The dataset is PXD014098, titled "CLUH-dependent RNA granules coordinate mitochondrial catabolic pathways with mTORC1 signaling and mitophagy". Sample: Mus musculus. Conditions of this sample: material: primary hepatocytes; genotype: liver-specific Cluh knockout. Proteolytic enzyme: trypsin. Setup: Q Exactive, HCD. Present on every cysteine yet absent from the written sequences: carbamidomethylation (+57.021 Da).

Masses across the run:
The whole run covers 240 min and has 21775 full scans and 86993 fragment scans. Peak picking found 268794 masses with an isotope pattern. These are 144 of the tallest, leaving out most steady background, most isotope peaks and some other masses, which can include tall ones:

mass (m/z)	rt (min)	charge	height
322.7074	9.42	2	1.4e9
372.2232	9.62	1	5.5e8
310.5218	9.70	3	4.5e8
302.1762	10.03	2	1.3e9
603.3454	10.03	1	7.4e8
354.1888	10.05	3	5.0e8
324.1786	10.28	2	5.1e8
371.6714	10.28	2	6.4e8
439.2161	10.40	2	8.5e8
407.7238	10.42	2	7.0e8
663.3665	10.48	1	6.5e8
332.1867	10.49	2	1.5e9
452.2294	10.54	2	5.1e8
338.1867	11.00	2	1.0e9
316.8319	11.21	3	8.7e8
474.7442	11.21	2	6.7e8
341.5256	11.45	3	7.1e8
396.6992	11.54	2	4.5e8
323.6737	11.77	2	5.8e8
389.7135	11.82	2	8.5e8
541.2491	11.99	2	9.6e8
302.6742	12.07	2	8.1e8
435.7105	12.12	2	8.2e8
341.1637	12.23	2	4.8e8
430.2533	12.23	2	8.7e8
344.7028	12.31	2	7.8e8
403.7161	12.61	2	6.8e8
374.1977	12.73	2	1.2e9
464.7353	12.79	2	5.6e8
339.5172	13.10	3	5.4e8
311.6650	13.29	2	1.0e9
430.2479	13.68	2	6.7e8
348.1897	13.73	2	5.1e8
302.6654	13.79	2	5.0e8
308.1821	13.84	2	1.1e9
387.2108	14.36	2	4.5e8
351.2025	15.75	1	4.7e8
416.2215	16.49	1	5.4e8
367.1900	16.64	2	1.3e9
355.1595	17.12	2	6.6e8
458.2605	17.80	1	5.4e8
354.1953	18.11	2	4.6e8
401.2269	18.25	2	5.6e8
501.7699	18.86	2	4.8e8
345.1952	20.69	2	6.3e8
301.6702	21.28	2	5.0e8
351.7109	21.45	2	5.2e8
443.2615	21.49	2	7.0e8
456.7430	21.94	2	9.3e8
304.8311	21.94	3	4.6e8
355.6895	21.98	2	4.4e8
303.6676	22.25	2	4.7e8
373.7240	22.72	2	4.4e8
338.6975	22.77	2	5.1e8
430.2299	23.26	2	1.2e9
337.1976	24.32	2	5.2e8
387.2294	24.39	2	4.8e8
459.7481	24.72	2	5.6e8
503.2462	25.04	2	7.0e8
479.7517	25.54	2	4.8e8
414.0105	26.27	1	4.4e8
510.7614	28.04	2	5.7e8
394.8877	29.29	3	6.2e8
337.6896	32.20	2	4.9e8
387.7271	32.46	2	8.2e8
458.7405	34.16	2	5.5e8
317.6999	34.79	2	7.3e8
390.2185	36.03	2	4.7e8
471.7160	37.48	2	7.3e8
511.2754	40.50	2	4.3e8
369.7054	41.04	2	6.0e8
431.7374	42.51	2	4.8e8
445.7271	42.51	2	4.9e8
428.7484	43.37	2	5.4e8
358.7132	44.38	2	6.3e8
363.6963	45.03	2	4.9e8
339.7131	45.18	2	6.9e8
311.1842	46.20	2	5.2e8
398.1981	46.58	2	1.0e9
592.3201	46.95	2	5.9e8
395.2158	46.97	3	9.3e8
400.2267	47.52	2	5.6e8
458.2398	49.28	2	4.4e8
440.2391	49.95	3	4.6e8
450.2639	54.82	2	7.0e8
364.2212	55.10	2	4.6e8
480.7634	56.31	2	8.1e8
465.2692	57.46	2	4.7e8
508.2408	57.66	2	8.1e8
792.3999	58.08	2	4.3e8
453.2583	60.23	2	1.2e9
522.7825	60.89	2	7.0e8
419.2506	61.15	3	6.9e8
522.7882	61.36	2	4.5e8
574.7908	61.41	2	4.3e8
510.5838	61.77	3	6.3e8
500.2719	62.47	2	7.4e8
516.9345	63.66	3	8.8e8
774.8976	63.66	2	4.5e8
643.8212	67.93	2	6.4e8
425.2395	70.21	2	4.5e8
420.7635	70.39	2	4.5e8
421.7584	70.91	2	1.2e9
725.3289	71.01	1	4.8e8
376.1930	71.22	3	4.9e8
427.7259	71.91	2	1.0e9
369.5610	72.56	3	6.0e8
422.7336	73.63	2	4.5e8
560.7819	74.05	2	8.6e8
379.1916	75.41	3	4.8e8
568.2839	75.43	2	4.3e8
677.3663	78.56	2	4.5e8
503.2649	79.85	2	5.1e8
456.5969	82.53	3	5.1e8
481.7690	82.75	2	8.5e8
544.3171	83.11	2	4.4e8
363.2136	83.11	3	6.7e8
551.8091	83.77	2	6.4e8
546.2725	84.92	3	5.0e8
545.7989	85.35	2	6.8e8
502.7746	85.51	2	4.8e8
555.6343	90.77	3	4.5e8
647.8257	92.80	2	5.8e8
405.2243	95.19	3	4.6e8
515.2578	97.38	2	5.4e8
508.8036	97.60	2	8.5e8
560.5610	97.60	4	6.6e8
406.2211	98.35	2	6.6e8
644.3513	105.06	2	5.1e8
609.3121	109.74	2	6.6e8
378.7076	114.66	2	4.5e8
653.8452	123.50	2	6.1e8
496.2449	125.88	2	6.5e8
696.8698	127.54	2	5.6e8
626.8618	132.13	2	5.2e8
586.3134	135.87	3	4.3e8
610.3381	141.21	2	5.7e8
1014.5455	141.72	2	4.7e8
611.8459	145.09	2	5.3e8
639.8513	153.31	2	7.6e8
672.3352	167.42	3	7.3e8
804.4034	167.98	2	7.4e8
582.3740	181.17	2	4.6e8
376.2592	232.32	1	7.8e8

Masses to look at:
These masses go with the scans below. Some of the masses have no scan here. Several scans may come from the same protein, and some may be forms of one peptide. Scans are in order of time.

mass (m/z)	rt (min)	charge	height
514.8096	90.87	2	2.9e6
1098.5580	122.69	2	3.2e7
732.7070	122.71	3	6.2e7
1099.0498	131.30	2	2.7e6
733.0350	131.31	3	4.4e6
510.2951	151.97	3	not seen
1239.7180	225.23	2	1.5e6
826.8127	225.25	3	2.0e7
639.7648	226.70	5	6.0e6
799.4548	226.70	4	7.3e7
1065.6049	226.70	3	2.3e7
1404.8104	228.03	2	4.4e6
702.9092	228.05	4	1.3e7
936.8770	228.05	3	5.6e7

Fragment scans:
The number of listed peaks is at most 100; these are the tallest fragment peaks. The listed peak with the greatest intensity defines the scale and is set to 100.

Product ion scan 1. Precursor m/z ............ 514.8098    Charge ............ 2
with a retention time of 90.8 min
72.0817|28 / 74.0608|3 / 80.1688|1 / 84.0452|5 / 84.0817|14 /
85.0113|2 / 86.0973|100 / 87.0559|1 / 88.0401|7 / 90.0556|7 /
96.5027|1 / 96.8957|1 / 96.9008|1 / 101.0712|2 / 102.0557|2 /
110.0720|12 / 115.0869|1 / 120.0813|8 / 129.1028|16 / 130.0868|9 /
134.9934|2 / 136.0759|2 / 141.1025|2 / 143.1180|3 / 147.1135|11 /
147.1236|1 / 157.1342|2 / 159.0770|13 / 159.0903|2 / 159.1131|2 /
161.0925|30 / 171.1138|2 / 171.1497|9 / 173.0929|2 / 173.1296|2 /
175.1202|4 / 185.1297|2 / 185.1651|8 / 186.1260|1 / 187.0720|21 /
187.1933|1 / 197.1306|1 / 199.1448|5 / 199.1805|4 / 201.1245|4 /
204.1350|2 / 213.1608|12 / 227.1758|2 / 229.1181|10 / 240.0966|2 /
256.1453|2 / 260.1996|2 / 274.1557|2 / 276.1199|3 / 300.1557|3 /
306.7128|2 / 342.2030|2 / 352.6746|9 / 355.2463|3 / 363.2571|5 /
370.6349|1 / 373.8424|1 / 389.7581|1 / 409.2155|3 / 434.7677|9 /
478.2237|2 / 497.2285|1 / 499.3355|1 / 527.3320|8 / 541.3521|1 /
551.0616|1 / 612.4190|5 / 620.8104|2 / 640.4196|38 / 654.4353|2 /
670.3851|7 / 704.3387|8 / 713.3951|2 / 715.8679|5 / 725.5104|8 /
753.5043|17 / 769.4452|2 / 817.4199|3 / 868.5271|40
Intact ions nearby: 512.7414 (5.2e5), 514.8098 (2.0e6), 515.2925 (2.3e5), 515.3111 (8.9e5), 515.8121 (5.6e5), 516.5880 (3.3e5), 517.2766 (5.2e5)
Candidate sequences:
#1 VVRTALLDAA, confident, 99%
Marked peaks:
72.0817,imm. V
74.0608,imm. T
86.0973,imm. L/I
88.0401,imm. D
90.0556,y1
157.1342,int(AL-CO)
159.0770,int(DA-CO)
161.0925,y2
171.1497,a2
173.0929,int(TA)
185.1297,int(AL)
187.0720,int(DA)
199.1448,b2
199.1805,int(LL-CO)
201.1245,int(LD-CO)
227.1758,int(LL)
229.1181,int(LD)
276.1199,y3
300.1557,int(LDA)
342.2030,int(LLD)
355.2463,b3
434.7677,b8^2+
499.3355,a5
527.3320,b5
612.4190,a6
640.4196,b6
725.5104,a7
753.5043,b7
868.5271,b8

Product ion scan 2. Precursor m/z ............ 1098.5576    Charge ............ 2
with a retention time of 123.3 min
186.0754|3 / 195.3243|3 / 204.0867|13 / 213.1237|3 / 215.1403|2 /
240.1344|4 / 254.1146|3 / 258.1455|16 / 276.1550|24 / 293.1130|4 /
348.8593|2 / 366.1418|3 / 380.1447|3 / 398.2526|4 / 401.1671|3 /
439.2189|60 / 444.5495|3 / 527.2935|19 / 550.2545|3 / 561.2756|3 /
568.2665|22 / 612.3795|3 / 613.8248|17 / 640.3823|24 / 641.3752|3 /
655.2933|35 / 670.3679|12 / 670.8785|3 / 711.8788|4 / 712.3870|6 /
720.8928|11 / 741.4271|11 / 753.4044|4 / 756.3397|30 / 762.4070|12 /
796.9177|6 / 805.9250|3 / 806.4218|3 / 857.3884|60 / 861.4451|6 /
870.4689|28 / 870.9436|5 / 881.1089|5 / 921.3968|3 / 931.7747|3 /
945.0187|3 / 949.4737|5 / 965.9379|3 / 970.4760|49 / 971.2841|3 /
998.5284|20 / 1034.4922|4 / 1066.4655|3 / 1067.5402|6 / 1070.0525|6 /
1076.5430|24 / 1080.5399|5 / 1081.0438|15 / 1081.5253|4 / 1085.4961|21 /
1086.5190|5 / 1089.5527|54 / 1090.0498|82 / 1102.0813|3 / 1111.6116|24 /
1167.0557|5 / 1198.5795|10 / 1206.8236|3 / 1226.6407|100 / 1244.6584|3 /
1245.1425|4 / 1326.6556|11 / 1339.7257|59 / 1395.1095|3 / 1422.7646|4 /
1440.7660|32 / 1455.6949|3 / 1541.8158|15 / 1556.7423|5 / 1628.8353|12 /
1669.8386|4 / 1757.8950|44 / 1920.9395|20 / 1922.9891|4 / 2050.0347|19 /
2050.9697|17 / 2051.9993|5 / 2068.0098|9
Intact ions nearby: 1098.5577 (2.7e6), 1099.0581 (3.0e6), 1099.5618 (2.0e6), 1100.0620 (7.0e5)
Candidate sequences:
#1 RIQEITEQLDITTSEYEK, confident, 99%
Marked peaks:
215.1403,int(IT)
258.1455,y2-H2O
276.1550,y2
293.1130,int(EY)
380.1447,int(SEY)
398.2526,b3
439.2189,y3
527.2935,b4
550.2545,y4-H2O
568.2665,y4
612.3795,a5
613.8248,b10^2+
640.3823,b5
655.2933,y5
670.3679,b11^2+
711.8788,b12-H2O^2+
712.3870,b12-NH3^2+
720.8928,b12^2+
741.4271,b6
756.3397,y6
762.4070,b13-H2O^2+
805.9250,b14-H2O^2+
806.4218,b14-NH3^2+
857.3884,y7
870.4689,b7
870.9436,b15-NH3^2+
970.4760,y8
998.5284,b8
1085.4961,y9
1089.5527,p-H2O^2+
1090.0498,p-NH3^2+
1111.6116,b9
1198.5795,y10
1226.6407,b10
1326.6556,y11
1339.7257,b11
1422.7646,b12-H2O
1440.7660,b12
1455.6949,y12
1541.8158,b13
1556.7423,y13
1628.8353,b14
1669.8386,y14
1757.8950,b15
1920.9395,b16
2050.0347,b17

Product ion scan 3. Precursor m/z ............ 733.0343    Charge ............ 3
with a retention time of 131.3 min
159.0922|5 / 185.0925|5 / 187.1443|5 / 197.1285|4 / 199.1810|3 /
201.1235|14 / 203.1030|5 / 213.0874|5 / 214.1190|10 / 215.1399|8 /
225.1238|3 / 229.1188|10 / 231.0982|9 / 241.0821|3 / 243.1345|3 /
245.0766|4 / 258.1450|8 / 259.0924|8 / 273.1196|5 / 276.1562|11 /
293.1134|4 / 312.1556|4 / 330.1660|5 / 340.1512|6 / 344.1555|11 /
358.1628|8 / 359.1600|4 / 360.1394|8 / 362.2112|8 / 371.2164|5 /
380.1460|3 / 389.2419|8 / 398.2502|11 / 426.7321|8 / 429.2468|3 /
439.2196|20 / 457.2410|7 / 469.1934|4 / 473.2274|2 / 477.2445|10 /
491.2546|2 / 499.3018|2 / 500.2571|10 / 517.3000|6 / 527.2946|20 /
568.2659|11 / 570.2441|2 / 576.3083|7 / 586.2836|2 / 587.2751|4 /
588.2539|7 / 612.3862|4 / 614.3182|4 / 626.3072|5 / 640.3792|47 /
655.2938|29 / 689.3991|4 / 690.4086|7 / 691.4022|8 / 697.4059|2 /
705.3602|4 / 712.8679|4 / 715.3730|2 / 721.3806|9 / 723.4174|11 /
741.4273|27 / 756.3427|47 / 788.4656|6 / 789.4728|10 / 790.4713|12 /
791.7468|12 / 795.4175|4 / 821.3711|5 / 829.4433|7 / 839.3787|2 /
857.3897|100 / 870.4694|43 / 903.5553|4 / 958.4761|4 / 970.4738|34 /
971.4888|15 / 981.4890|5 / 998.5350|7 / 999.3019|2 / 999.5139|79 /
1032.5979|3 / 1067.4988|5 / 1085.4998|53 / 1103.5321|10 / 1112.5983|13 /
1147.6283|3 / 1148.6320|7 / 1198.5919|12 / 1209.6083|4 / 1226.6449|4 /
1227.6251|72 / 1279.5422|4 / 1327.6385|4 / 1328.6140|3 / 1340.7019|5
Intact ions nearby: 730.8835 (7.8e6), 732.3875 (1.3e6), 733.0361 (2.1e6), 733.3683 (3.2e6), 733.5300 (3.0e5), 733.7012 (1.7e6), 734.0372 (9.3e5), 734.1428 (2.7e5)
Relative to scan 2, this peptide measures about 0.98 Da heavier. The peaks in common include that scan's y3, y4, y5, y6, y7, y8, y9 and y10. Shifted by that mass, divided by the ion's charge: scan 2's b8 to 999.5139, b9 to 1112.5983, b10 to 1227.6251, b10^2+ to 614.3182, b11 to 1340.7019.
Candidate sequences:
#1 RIQEITEQ[Deamidated]LDITTSEYEK, confident, 99%
Marked peaks:
185.0925,int(TT-H2O)
187.1443,int(IT-CO)
197.1285,int(IT-H2O)
201.1235,int(LD-CO)
203.1030,int(TT)
213.0874,int(TE-H2O)
215.1399,int(IT)
225.1238,int(EI-H2O)
229.1188,int(LD)
231.0982,int(TE)
241.0821,int(EQ[Deamidated]-H2O)
243.1345,int(EI)
258.1450,y2-H2O
259.0924,int(EQ[Deamidated])
276.1562,y2
293.1134,int(EY)
312.1556,int(DIT-H2O)
330.1660,int(DIT)
358.1628,int(Q[Deamidated]LD)
360.1394,int(TEQ[Deamidated])
362.2112,b6-H2O^2+
371.2164,b6^2+
380.1460,int(SEY)
398.2502,b3
426.7321,b7-H2O^2+
439.2196,y3
473.2274,int(EITE)
491.2546,b8-H2O^2+
499.3018,a4
500.2571,b8^2+
527.2946,b4
568.2659,y4
612.3862,a5
614.3182,b10^2+
640.3792,b5
655.2938,y5
712.8679,b12-NH3^2+
721.3806,b12^2+
723.4174,b6-H2O
741.4273,b6
756.3427,y6
839.3787,y7-H2O
857.3897,y7
870.4694,b7
970.4738,y8
999.5139,b8
1067.4988,y9-H2O
1085.4998,y9
1112.5983,b9
1198.5919,y10
1209.6083,b10-H2O
1227.6251,b10
1327.6385,y11
1340.7019,b11

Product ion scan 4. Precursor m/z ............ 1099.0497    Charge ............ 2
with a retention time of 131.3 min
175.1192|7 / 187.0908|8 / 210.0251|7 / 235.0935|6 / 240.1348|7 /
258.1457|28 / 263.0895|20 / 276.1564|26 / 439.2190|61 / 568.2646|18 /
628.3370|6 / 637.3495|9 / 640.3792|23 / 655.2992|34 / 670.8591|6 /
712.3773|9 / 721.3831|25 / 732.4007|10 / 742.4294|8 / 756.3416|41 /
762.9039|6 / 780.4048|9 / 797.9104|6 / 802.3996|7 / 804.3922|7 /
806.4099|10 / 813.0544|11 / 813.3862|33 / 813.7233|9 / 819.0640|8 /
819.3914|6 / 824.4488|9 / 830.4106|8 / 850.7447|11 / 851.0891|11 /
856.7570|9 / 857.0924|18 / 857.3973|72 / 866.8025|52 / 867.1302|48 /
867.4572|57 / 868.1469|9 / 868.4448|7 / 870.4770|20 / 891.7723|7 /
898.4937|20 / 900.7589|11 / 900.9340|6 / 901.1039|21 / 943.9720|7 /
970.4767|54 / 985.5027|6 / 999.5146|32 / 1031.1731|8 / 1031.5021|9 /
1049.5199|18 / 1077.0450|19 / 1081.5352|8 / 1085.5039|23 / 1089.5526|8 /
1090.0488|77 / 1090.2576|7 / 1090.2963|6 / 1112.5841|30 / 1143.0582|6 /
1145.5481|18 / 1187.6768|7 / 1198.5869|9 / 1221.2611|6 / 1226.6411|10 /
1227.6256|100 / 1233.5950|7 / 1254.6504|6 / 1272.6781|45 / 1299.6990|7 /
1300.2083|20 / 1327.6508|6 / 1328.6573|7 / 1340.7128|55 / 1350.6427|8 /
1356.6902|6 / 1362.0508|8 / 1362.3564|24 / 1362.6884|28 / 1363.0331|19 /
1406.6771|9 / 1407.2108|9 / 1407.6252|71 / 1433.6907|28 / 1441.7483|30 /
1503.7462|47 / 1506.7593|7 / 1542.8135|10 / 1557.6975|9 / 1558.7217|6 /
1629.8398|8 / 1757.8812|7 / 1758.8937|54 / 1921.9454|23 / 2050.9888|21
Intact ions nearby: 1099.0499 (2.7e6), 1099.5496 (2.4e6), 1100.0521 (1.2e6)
Same neutral mass as scan 3, in a different charge state and at about the same time. Shared peaks include scan 3's y3, y4, y5, y6, y7, y8, y9 and y10.
Candidate sequences:
#1 RIQEITEQ[Deamidated]LDITTSEYEK, confident, 99%
Marked peaks:
258.1457,y2-H2O
276.1564,y2
439.2190,y3
568.2646,y4
640.3792,b5
655.2992,y5
670.8591,b11^2+
712.3773,b12-H2O^2+
721.3831,b12^2+
756.3416,y6
762.9039,b13-H2O^2+
806.4099,b14-H2O^2+
857.3973,y7
870.4770,b7
970.4767,y8
999.5146,b8
1085.5039,y9
1090.0488,p-H2O^2+
1198.5869,y10
1227.6256,b10
1340.7128,b11
1441.7483,b12
1542.8135,b13
1629.8398,b14
1758.8937,b15
1921.9454,b16
2050.9888,b17

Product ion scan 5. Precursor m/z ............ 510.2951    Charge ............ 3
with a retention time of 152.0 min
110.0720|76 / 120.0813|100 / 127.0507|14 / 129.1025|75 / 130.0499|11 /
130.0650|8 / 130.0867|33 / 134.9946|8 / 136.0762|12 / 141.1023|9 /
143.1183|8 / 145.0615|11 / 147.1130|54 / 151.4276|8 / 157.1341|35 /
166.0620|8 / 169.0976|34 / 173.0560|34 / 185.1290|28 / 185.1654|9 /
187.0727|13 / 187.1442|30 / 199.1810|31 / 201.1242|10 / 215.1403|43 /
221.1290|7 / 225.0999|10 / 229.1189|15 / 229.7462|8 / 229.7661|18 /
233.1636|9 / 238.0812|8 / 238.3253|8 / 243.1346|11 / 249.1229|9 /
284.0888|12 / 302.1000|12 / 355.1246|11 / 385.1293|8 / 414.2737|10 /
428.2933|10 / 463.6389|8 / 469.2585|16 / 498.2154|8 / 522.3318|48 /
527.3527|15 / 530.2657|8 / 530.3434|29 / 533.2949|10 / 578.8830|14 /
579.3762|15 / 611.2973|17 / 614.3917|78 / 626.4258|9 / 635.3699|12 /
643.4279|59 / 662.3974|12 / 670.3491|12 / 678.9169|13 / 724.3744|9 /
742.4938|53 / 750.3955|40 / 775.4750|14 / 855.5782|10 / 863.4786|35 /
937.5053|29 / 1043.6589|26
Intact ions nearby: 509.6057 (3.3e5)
Candidate sequences:
#1 DGEALSTLVLNRLK, confident, 99%
Marked peaks:
129.1025,y1-H2O
130.0867,y1-NH3
145.0615,a2
147.1130,y1
173.0560,b2
284.0888,b3-H2O
302.1000,b3
355.1246,b4-H2O
428.2933,y7^2+
522.3318,y9^2+
530.3434,y4
578.8830,y10^2+
614.3917,y11^2+
643.4279,y5
678.9169,y12^2+
742.4938,y6
855.5782,y7
1043.6589,y9

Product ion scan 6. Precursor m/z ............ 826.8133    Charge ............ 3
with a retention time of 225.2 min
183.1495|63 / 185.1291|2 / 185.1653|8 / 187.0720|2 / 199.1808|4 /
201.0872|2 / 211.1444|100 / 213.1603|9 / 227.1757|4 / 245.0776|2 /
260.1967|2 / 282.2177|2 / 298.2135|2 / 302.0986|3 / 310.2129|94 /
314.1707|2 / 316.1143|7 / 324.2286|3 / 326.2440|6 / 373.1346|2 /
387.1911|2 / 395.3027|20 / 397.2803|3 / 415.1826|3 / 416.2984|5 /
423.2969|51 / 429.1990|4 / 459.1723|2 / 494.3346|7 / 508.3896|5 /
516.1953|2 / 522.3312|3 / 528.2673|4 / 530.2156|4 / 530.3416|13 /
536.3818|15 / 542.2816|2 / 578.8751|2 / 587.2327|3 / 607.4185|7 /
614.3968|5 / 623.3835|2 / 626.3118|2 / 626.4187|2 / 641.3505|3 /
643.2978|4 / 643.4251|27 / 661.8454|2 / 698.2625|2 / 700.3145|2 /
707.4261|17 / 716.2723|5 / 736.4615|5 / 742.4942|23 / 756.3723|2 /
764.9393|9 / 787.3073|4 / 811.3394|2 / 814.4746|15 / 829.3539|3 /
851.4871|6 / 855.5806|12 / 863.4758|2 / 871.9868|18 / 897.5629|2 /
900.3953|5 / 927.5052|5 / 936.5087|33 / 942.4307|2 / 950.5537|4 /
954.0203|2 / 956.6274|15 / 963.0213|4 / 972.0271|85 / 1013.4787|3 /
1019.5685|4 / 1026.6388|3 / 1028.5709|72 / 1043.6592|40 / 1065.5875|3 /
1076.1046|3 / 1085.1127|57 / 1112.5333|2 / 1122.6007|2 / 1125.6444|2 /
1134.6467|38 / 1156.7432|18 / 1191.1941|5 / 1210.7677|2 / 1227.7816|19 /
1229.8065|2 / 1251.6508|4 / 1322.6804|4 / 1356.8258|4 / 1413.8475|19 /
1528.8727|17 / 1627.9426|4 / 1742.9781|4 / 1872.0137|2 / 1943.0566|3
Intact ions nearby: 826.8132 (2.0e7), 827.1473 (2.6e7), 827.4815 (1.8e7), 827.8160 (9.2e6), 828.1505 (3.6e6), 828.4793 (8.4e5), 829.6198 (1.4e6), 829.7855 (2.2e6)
Against scan 5, this peptide measures about 949.55 Da heavier. Shared peaks include that scan's y4, y5, y6, y7, y9, y9^2+, y10^2+ and y11^2+. Moved by the same mass: that scan's b2 to 1122.6007 (b11 here), b3 to 1251.6508 (b12 here).
Candidate sequences:
#1 PLVIIAEDVDGEALSTLVLNRLK, confident, 99%
Marked peaks:
183.1495,a2
185.1291,int(IA)
185.1653,int(LV-CO)
187.0720,int(GE)
199.1808,int(II-CO)
201.0872,int(AE)
211.1444,b2
213.1603,int(LV)
227.1757,int(II)
245.0776,int(ED)
260.1967,y2
282.2177,a3
298.2135,int(IIA)
302.0986,int(DGE)
310.2129,b3
314.1707,int(IAE)
316.1143,int(AED)
326.2440,int(LVI)
373.1346,int(DGEA)
395.3027,a4
397.2803,int(VIIA)
415.1826,int(AEDV)
416.2984,y3
423.2969,b4
429.1990,int(IAED)
459.1723,int(EDVD)
508.3896,a5
522.3312,y9^2+
530.3416,y4
536.3818,b5
578.8751,y10^2+
607.4185,b6
614.3968,y11^2+
643.4251,y5
707.4261,y13^2+
736.4615,b7
742.4942,y6
764.9393,y14^2+
814.4746,y15^2+
851.4871,b8
855.5806,y7
863.4758,y16-NH3^2+
871.9868,y16^2+
927.5052,y17-H2O^2+
936.5087,y17^2+
950.5537,b9
956.6274,y8
963.0213,y18-H2O^2+
972.0271,y18^2+
1019.5685,y19-H2O^2+
1026.6388,y9-NH3
1028.5709,y19^2+
1043.6592,y9
1065.5875,b10
1076.1046,y20-H2O^2+
1085.1127,y20^2+
1122.6007,b11
1125.6444,y21-H2O^2+
1134.6467,y21^2+
1156.7432,y10
1191.1941,y22^2+
1227.7816,y11
1251.6508,b12
1322.6804,b13
1356.8258,y12
1413.8475,y13
1528.8727,y14
1627.9426,y15
1742.9781,y16
1872.0137,y17
1943.0566,y18

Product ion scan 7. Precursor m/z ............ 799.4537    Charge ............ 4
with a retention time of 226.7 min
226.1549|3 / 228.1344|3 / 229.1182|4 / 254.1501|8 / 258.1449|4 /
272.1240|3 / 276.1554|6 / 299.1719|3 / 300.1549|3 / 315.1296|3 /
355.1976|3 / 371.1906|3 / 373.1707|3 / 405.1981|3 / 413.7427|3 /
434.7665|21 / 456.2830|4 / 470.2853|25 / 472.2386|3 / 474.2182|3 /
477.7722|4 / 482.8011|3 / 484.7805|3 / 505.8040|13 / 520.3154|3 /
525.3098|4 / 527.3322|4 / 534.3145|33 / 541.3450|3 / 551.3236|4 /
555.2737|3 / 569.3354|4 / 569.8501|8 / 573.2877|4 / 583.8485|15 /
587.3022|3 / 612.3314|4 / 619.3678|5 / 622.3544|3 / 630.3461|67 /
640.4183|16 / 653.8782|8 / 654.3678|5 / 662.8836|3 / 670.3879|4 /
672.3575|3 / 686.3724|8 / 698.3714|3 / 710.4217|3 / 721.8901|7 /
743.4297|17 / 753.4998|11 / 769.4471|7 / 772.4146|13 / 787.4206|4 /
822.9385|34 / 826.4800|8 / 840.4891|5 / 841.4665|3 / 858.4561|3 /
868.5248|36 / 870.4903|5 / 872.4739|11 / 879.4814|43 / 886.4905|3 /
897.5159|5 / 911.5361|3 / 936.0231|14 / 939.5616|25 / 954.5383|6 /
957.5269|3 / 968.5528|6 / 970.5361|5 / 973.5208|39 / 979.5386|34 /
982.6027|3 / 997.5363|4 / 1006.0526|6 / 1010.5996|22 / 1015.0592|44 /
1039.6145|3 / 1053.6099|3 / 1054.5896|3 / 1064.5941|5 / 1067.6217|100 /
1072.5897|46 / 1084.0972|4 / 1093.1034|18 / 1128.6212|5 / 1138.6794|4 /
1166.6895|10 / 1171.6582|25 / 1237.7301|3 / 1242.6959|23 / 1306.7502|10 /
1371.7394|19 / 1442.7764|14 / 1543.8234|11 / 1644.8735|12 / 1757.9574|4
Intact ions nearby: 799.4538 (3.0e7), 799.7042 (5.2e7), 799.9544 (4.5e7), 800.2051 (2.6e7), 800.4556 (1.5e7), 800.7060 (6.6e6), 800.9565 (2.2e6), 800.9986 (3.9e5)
Against scan 1, the neutral mass is about 2166.18 Da heavier. The peaks in common include that scan's b5, b6, b7, b8 and b8^2+.
Candidate sequences:
#1 VVRTALLDAAGVASLLTTAEAVVTEIPKEEK, confident, 99%
Marked peaks:
226.1549,int(PK)
228.1344,int(AGV)
229.1182,int(LD)
258.1449,y2-H2O
272.1240,int(AEA)
276.1554,y2
299.1719,int(AAGV)
300.1549,int(LDA)
315.1296,int(DAAG)
355.1976,int(PKE)
371.1906,int(LDAA)
373.1707,int(TAEA)
405.1981,y3
434.7665,b8^2+
470.2853,b9^2+
505.8040,b10^2+
525.3098,b11-H2O^2+
527.3322,b5
534.3145,b11^2+
583.8485,b12^2+
612.3314,y5-H2O
619.3678,b13^2+
630.3461,y5
640.4183,b6
653.8782,b14-H2O^2+
654.3678,b14-NH3^2+
662.8836,b14^2+
686.3724,y12^2+
710.4217,b15-H2O^2+
721.8901,y13^2+
743.4297,y6
753.4998,b7
772.4146,y14^2+
822.9385,y15^2+
868.5248,b8
872.4739,y7
879.4814,y16^2+
936.0231,y17^2+
939.5616,b9
970.5361,y18-H2O^2+
973.5208,y8
979.5386,y18^2+
982.6027,a10
1006.0526,y19-H2O^2+
1010.5996,b10
1015.0592,y19^2+
1064.5941,y20^2+
1067.6217,b11
1072.5897,y9
1084.0972,y21-H2O^2+
1093.1034,y21^2+
1128.6212,y22^2+
1166.6895,b12
1171.6582,y10
1237.7301,b13
1242.6959,y11
1306.7502,b14-H2O
1371.7394,y12
1442.7764,y13
1543.8234,y14
1644.8735,y15
1757.9574,y16

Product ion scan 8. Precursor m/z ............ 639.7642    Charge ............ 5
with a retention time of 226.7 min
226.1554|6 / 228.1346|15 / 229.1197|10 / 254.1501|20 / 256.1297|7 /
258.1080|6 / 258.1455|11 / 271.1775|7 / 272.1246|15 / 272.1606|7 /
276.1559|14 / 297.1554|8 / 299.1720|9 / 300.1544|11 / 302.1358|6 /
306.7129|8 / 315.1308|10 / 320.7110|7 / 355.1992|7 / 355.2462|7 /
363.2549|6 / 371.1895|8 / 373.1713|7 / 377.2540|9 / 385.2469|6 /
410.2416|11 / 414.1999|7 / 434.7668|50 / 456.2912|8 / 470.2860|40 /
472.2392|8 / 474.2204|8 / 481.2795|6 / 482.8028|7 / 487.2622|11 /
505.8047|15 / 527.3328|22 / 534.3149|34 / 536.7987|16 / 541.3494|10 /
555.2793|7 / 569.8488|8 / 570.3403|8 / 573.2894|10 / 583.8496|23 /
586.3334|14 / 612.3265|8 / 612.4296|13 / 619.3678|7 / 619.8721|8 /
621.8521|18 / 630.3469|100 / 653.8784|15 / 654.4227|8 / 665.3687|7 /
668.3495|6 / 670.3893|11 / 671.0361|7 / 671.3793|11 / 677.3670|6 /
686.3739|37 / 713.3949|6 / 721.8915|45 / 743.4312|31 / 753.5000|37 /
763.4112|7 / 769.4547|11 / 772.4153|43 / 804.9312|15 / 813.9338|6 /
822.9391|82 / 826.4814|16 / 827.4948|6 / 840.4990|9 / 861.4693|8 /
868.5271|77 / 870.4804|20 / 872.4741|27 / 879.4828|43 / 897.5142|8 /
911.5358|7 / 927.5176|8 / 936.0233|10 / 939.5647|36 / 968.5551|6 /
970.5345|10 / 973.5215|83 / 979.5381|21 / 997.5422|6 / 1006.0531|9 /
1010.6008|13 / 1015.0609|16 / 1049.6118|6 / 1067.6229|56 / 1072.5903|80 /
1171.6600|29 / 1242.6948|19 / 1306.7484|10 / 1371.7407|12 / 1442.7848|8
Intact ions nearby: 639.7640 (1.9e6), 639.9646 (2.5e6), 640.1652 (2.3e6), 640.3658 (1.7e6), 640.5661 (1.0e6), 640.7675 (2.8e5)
The same neutral mass as scan 7, at another charge and at about the same time. Recurring here: scan 7's y13, y13^2+, y14^2+, y15^2+, y16^2+, y17^2+, y18^2+ and y19^2+.
Candidate sequences:
#1 VVRTALLDAAGVASLLTTAEAVVTEIPKEEK, confident, 99%
Marked peaks:
226.1554,int(PK)
228.1346,int(AGV)
229.1197,int(LD)
254.1501,int(ASL-H2O)
258.1080,int(DAA)
258.1455,y2-H2O
272.1246,int(AEA)
272.1606,int(ASL)
276.1559,y2
299.1720,int(AAGV)
300.1544,int(LDA)
302.1358,int(TAE)
315.1308,int(DAAG)
320.7110,b6^2+
355.1992,int(PKE)
355.2462,b3
373.1713,int(TAEA)
377.2540,b7^2+
385.2469,int(ASLL)
434.7668,b8^2+
456.2912,b4
470.2860,b9^2+
487.2622,y8^2+
505.8047,b10^2+
527.3328,b5
534.3149,b11^2+
536.7987,y9^2+
583.8496,b12^2+
586.3334,y10^2+
619.3678,b13^2+
619.8721,b13^2+ iso1
621.8521,y11^2+
630.3469,y5
653.8784,b14-H2O^2+
677.3670,y12-H2O^2+
686.3739,y12^2+
721.8915,y13^2+
743.4312,y6
753.5000,b7
763.4112,y14-H2O^2+
772.4153,y14^2+
813.9338,y15-H2O^2+
822.9391,y15^2+
868.5271,b8
870.4804,y16-H2O^2+
872.4741,y7
879.4828,y16^2+
927.5176,y17-NH3^2+
936.0233,y17^2+
939.5647,b9
970.5345,y18-H2O^2+
973.5215,y8
979.5381,y18^2+
1006.0531,y19-H2O^2+
1010.6008,b10
1015.0609,y19^2+
1049.6118,b11-H2O
1067.6229,b11
1072.5903,y9
1171.6600,y10
1242.6948,y11
1306.7484,b14-H2O
1371.7407,y12
1442.7848,y13

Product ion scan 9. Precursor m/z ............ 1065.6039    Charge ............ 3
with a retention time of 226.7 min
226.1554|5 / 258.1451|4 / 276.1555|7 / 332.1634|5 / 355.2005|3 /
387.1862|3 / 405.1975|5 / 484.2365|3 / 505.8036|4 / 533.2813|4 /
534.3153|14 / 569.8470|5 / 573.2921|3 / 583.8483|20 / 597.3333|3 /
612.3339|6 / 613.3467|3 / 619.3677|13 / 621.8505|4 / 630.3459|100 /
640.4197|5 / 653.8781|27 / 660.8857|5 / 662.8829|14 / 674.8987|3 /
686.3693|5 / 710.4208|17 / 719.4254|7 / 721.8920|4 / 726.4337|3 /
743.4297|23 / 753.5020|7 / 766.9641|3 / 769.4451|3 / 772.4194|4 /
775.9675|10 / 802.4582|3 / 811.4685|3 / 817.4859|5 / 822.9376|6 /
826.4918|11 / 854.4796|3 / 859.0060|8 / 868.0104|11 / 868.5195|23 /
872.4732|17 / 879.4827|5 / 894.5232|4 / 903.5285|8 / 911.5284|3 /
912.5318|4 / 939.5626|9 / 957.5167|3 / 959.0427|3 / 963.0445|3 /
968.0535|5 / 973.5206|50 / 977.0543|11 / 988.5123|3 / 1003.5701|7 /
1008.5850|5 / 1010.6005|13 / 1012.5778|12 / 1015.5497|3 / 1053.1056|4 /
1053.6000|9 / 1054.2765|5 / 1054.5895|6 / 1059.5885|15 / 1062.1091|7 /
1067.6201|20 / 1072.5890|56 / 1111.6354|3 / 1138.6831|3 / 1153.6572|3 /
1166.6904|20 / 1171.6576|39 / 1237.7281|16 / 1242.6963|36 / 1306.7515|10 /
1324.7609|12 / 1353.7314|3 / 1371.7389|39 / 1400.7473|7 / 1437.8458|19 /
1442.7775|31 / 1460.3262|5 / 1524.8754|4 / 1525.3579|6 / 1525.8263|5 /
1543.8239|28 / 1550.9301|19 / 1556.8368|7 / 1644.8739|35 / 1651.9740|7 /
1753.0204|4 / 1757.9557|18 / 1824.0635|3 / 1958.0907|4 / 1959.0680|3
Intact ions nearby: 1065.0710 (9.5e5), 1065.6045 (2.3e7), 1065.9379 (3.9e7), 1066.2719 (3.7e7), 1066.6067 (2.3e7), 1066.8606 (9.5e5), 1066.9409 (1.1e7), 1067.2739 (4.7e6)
Same neutral mass as scan 7, in a different charge state and at about the same time. Recurring here: scan 7's y13, y13^2+, y14, y14^2+, y15, y15^2+, y16 and y16^2+.
Candidate sequences:
#1 VVRTALLDAAGVASLLTTAEAVVTEIPKEEK, confident, 99%
Marked peaks:
226.1554,int(PK)
258.1451,y2-H2O
276.1555,y2
355.2005,int(PKE)
387.1862,y3-H2O
405.1975,y3
505.8036,b10^2+
534.3153,b11^2+
583.8483,b12^2+
612.3339,y5-H2O
619.3677,b13^2+
621.8505,y11^2+
630.3459,y5
640.4197,b6
653.8781,b14-H2O^2+
662.8829,b14^2+
686.3693,y12^2+
710.4208,b15-H2O^2+
719.4254,b15^2+
721.8920,y13^2+
743.4297,y6
753.5020,b7
766.9641,b16-H2O^2+
772.4194,y14^2+
775.9675,b16^2+
817.4859,b17-H2O^2+
822.9376,y15^2+
826.4918,b17^2+
868.0104,b18-H2O^2+
868.5195,b8
872.4732,y7
879.4827,y16^2+
903.5285,b19-H2O^2+
912.5318,b19^2+
939.5626,b9
968.0535,b20-H2O^2+
973.5206,y8
977.0543,b20^2+
1003.5701,b21-H2O^2+
1010.6005,b10
1012.5778,b21^2+
1053.1056,b22-H2O^2+
1053.6000,b22-NH3^2+
1062.1091,b22^2+
1067.6201,b11
1072.5890,y9
1111.6354,b23^2+
1153.6572,y10-H2O
1166.6904,b12
1171.6576,y10
1237.7281,b13
1242.6963,y11
1306.7515,b14-H2O
1324.7609,b14
1353.7314,y12-H2O
1371.7389,y12
1437.8458,b15
1442.7775,y13
1460.3262,b29^2+
1543.8239,y14
1550.9301,b16
1644.8739,y15
1651.9740,b17
1753.0204,b18
1757.9557,y16
1824.0635,b19

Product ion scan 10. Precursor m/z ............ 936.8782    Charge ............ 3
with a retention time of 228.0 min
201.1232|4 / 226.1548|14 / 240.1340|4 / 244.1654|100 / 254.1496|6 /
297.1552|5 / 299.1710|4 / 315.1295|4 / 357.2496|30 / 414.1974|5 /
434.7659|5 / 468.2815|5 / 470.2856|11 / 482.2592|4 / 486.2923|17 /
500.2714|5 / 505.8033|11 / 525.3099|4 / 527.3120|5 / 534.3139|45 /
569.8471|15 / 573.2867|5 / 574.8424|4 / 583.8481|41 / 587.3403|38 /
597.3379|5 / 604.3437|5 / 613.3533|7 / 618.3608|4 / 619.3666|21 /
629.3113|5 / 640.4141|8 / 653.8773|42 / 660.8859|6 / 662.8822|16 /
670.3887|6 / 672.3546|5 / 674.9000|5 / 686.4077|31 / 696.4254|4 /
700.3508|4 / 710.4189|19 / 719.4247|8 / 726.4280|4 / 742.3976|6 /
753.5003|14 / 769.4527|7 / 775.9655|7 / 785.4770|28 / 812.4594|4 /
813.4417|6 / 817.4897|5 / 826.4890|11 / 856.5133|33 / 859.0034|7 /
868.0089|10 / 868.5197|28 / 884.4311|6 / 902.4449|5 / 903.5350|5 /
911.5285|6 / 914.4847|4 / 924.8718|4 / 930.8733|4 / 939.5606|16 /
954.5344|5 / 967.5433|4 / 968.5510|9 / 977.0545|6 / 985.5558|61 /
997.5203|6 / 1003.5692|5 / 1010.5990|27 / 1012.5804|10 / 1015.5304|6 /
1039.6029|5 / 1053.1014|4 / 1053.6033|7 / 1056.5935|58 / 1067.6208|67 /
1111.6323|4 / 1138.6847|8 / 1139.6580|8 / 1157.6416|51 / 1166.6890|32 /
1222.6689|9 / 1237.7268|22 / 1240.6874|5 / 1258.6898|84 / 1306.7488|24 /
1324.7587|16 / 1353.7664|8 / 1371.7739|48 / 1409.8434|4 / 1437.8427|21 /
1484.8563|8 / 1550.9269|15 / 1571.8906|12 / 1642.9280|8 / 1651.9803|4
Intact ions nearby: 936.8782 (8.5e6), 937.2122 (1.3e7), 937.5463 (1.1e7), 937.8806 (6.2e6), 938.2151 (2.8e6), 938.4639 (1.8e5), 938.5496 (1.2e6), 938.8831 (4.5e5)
Relative to scan 8, this peptide measures about 386.17 Da lighter. Recurring here: that scan's b9, b9^2+, b10, b10^2+, b11, b11^2+, b12^2+ and b13^2+. Moved by the same mass: that scan's y6 to 357.2496 (y3 here), y7 to 486.2923 (y4 here), y8 to 587.3403 (y5 here), y9 to 686.4077 (y6 here), y10 to 785.4770 (y7 here).
Candidate sequences:
#1 VVRTALLDAAGVASLLTTAEAVVTEIPK, confident, 99%
Marked peaks:
201.1232,int(SL)
226.1548,y2-H2O
244.1654,y2
299.1710,int(AAGV)
315.1295,int(DAAG)
357.2496,y3
434.7659,b8^2+
468.2815,y4-H2O
470.2856,b9^2+
486.2923,y4
505.8033,b10^2+
525.3099,b11-H2O^2+
534.3139,b11^2+
574.8424,b12-H2O^2+
583.8481,b12^2+
587.3403,y5
619.3666,b13^2+
640.4141,b6
653.8773,b14-H2O^2+
662.8822,b14^2+
686.4077,y6
710.4189,b15-H2O^2+
719.4247,b15^2+
753.5003,b7
775.9655,b16^2+
785.4770,y7
817.4897,b17-H2O^2+
826.4890,b17^2+
856.5133,y8
868.0089,b18-H2O^2+
868.5197,b8
903.5350,b19-H2O^2+
930.8733,p-H2O^3+
939.5606,b9
967.5433,y9-H2O
977.0545,b20^2+
985.5558,y9
1003.5692,b21-H2O^2+
1010.5990,b10
1012.5804,b21^2+
1053.1014,b22-H2O^2+
1053.6033,b22-NH3^2+
1056.5935,y10
1067.6208,b11
1111.6323,b23^2+
1157.6416,y11
1166.6890,b12
1237.7268,b13
1240.6874,y12-H2O
1258.6898,y12
1306.7488,b14-H2O
1324.7587,b14
1353.7664,y13-H2O
1371.7739,y13
1409.8434,a15
1437.8427,b15
1484.8563,y14
1550.9269,b16
1571.8906,y15
1642.9280,y16
1651.9803,b17

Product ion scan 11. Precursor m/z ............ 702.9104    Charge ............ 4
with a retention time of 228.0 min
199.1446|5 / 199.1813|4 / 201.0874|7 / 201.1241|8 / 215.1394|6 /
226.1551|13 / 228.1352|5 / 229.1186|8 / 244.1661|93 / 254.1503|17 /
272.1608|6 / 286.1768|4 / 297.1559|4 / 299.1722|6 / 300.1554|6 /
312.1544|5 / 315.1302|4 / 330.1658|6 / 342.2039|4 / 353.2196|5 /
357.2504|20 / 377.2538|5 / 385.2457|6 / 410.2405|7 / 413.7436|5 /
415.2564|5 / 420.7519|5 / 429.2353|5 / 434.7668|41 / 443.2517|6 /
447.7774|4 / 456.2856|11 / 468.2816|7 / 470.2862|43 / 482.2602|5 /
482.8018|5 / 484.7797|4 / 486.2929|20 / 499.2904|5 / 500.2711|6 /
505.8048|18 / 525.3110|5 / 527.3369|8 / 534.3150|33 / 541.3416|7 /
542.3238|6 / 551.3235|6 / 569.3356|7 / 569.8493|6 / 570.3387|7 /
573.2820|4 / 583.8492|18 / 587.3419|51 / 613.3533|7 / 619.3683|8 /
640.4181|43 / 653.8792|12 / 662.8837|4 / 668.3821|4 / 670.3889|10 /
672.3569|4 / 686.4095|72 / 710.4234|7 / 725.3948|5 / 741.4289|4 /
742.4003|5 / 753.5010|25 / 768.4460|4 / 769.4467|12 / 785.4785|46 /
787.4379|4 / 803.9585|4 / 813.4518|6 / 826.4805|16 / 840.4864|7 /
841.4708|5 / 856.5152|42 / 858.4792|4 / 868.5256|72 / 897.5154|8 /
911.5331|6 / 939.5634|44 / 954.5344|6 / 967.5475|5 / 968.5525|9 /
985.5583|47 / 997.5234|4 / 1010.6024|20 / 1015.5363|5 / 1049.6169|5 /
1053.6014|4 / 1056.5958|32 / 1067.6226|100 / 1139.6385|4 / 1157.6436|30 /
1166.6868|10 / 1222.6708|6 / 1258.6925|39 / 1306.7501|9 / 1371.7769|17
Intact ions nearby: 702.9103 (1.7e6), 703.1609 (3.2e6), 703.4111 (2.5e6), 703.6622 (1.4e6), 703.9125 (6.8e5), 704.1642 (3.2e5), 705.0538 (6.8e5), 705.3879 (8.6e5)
The same neutral mass as scan 10, at another charge and at about the same time. Shared peaks include that scan's y6, y7, y8, y9, y10, y11, y12 and y13.
Candidate sequences:
#1 VVRTALLDAAGVASLLTTAEAVVTEIPK, confident, 99%
Marked peaks:
199.1446,b2
201.0874,int(AE)
201.1241,int(SL)
215.1394,int(LT)
226.1551,y2-H2O
228.1352,int(AGV)
229.1186,int(LD)
244.1661,y2
254.1503,int(ASL-H2O)
272.1608,int(ASL)
286.1768,int(TAL)
299.1722,int(AAGV)
300.1554,int(LDA)
312.1544,int(VTE-H2O)
315.1302,int(DAAG)
330.1658,int(VTE)
342.2039,int(LLD)
357.2504,y3
377.2538,b7^2+
385.2457,int(ASLL)
415.2564,int(SLLT)
429.2353,int(VVTE)
434.7668,b8^2+
443.2517,int(VTEI)
468.2816,y4-H2O
470.2862,b9^2+
486.2929,y4
505.8048,b10^2+
525.3110,b11-H2O^2+
534.3150,b11^2+
569.3356,y5-H2O
583.8492,b12^2+
587.3419,y5
619.3683,b13^2+
640.4181,b6
653.8792,b14-H2O^2+
662.8837,b14^2+
686.4095,y6
710.4234,b15-H2O^2+
753.5010,b7
768.4460,y7-NH3
785.4785,y7
813.4518,y16-NH3^2+
856.5152,y8
868.5256,b8
939.5634,b9
967.5475,y9-H2O
985.5583,y9
1010.6024,b10
1049.6169,b11-H2O
1053.6014,b22-NH3^2+
1056.5958,y10
1067.6226,b11
1139.6385,y11-H2O
1157.6436,y11
1166.6868,b12
1258.6925,y12
1306.7501,b14-H2O
1371.7769,y13

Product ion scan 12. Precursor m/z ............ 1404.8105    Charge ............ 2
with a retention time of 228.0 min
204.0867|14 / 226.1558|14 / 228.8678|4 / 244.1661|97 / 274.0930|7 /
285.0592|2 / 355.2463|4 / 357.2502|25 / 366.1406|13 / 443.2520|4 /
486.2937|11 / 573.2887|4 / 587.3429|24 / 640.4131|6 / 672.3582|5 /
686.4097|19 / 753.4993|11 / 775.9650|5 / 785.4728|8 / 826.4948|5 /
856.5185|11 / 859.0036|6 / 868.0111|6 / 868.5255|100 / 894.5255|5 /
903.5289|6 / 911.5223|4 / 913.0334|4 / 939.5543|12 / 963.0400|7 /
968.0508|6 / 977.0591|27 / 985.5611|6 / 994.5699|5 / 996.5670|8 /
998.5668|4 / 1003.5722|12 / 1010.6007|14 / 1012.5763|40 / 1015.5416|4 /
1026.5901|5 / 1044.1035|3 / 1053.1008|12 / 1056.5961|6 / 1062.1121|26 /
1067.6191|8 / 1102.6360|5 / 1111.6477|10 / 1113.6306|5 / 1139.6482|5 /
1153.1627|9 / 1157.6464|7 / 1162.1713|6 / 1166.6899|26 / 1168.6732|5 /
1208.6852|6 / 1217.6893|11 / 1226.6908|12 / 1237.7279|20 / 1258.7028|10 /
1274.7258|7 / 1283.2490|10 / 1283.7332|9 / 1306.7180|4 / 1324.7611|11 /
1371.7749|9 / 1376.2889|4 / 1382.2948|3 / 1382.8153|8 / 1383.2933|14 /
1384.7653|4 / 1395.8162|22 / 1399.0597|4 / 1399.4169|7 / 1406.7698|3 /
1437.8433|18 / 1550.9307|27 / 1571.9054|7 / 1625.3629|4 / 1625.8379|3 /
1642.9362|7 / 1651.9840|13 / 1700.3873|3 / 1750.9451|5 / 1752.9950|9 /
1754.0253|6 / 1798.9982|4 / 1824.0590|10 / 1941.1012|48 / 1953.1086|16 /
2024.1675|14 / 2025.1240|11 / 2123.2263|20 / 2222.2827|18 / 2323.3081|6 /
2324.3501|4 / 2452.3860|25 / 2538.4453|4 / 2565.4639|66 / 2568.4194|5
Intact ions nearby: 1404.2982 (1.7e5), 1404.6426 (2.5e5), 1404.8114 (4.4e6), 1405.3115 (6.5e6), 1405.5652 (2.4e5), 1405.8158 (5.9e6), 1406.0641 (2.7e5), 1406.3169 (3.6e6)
Same neutral mass as scan 11, at another charge and at about the same time. Shared peaks include that scan's y6, y7, y8, y9, y10, y11, y12 and y13.
Candidate sequences:
#1 VVRTALLDAAGVASLLTTAEAVVTEIPK, confident, 99%
Marked peaks:
226.1558,y2-H2O
244.1661,y2
355.2463,b3
357.2502,y3
443.2520,int(VTEI)
486.2937,y4
587.3429,y5
640.4131,b6
686.4097,y6
753.4993,b7
775.9650,b16^2+
785.4728,y7
826.4948,b17^2+
856.5185,y8
868.0111,b18-H2O^2+
868.5255,b8
903.5289,b19-H2O^2+
939.5543,b9
968.0508,b20-H2O^2+
977.0591,b20^2+
985.5611,y9
1003.5722,b21-H2O^2+
1010.6007,b10
1012.5763,b21^2+
1053.1008,b22-H2O^2+
1056.5961,y10
1062.1121,b22^2+
1067.6191,b11
1102.6360,b23-H2O^2+
1111.6477,b23^2+
1139.6482,y11-H2O
1153.1627,b24-H2O^2+
1157.6464,y11
1162.1713,b24^2+
1166.6899,b12
1217.6893,b25-H2O^2+
1226.6908,b25^2+
1237.7279,b13
1258.7028,y12
1274.7258,b26-NH3^2+
1283.2490,b26^2+
1324.7611,b14
1371.7749,y13
1395.8162,p-H2O^2+
1437.8433,b15
1550.9307,b16
1571.9054,y15
1642.9362,y16
1651.9840,b17
1798.9982,y18
1824.0590,b19
1941.1012,y20
1953.1086,b20
2024.1675,b21
2123.2263,b22
2222.2827,b23
2323.3081,b24
2452.3860,b25
2565.4639,b26

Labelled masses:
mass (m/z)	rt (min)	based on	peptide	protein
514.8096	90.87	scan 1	VVRTALLDAA	Hspd1
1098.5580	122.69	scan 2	RIQEITEQLDITTSEYEK	Hspd1
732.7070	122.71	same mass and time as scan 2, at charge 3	RIQEITEQLDITTSEYEK	Hspd1
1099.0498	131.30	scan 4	RIQEITEQ[Deamidated]LDITTSEYEK	Hspd1
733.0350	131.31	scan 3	RIQEITEQ[Deamidated]LDITTSEYEK	Hspd1
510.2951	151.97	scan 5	DGEALSTLVLNRLK	Hspd1
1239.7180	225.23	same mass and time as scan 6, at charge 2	PLVIIAEDVDGEALSTLVLNRLK	Hspd1
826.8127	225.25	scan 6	PLVIIAEDVDGEALSTLVLNRLK	Hspd1
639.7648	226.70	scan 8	VVRTALLDAAGVASLLTTAEAVVTEIPKEEK	Hspd1
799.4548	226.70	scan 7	VVRTALLDAAGVASLLTTAEAVVTEIPKEEK	Hspd1
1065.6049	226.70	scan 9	VVRTALLDAAGVASLLTTAEAVVTEIPKEEK	Hspd1
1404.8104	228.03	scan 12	VVRTALLDAAGVASLLTTAEAVVTEIPK	Hspd1
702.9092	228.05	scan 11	VVRTALLDAAGVASLLTTAEAVVTEIPK	Hspd1
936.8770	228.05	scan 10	VVRTALLDAAGVASLLTTAEAVVTEIPK	Hspd1

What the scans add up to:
- Scans 1, 2, 3, 4, 5, 6, 7, 8, 9, 10, 11 and 12: 6 peptides of 60 kDa heat shock protein, mitochondrial (Hspd1, P63038). These scans cover residues 270-292, 370-387 and 524-554 of its 573 residues.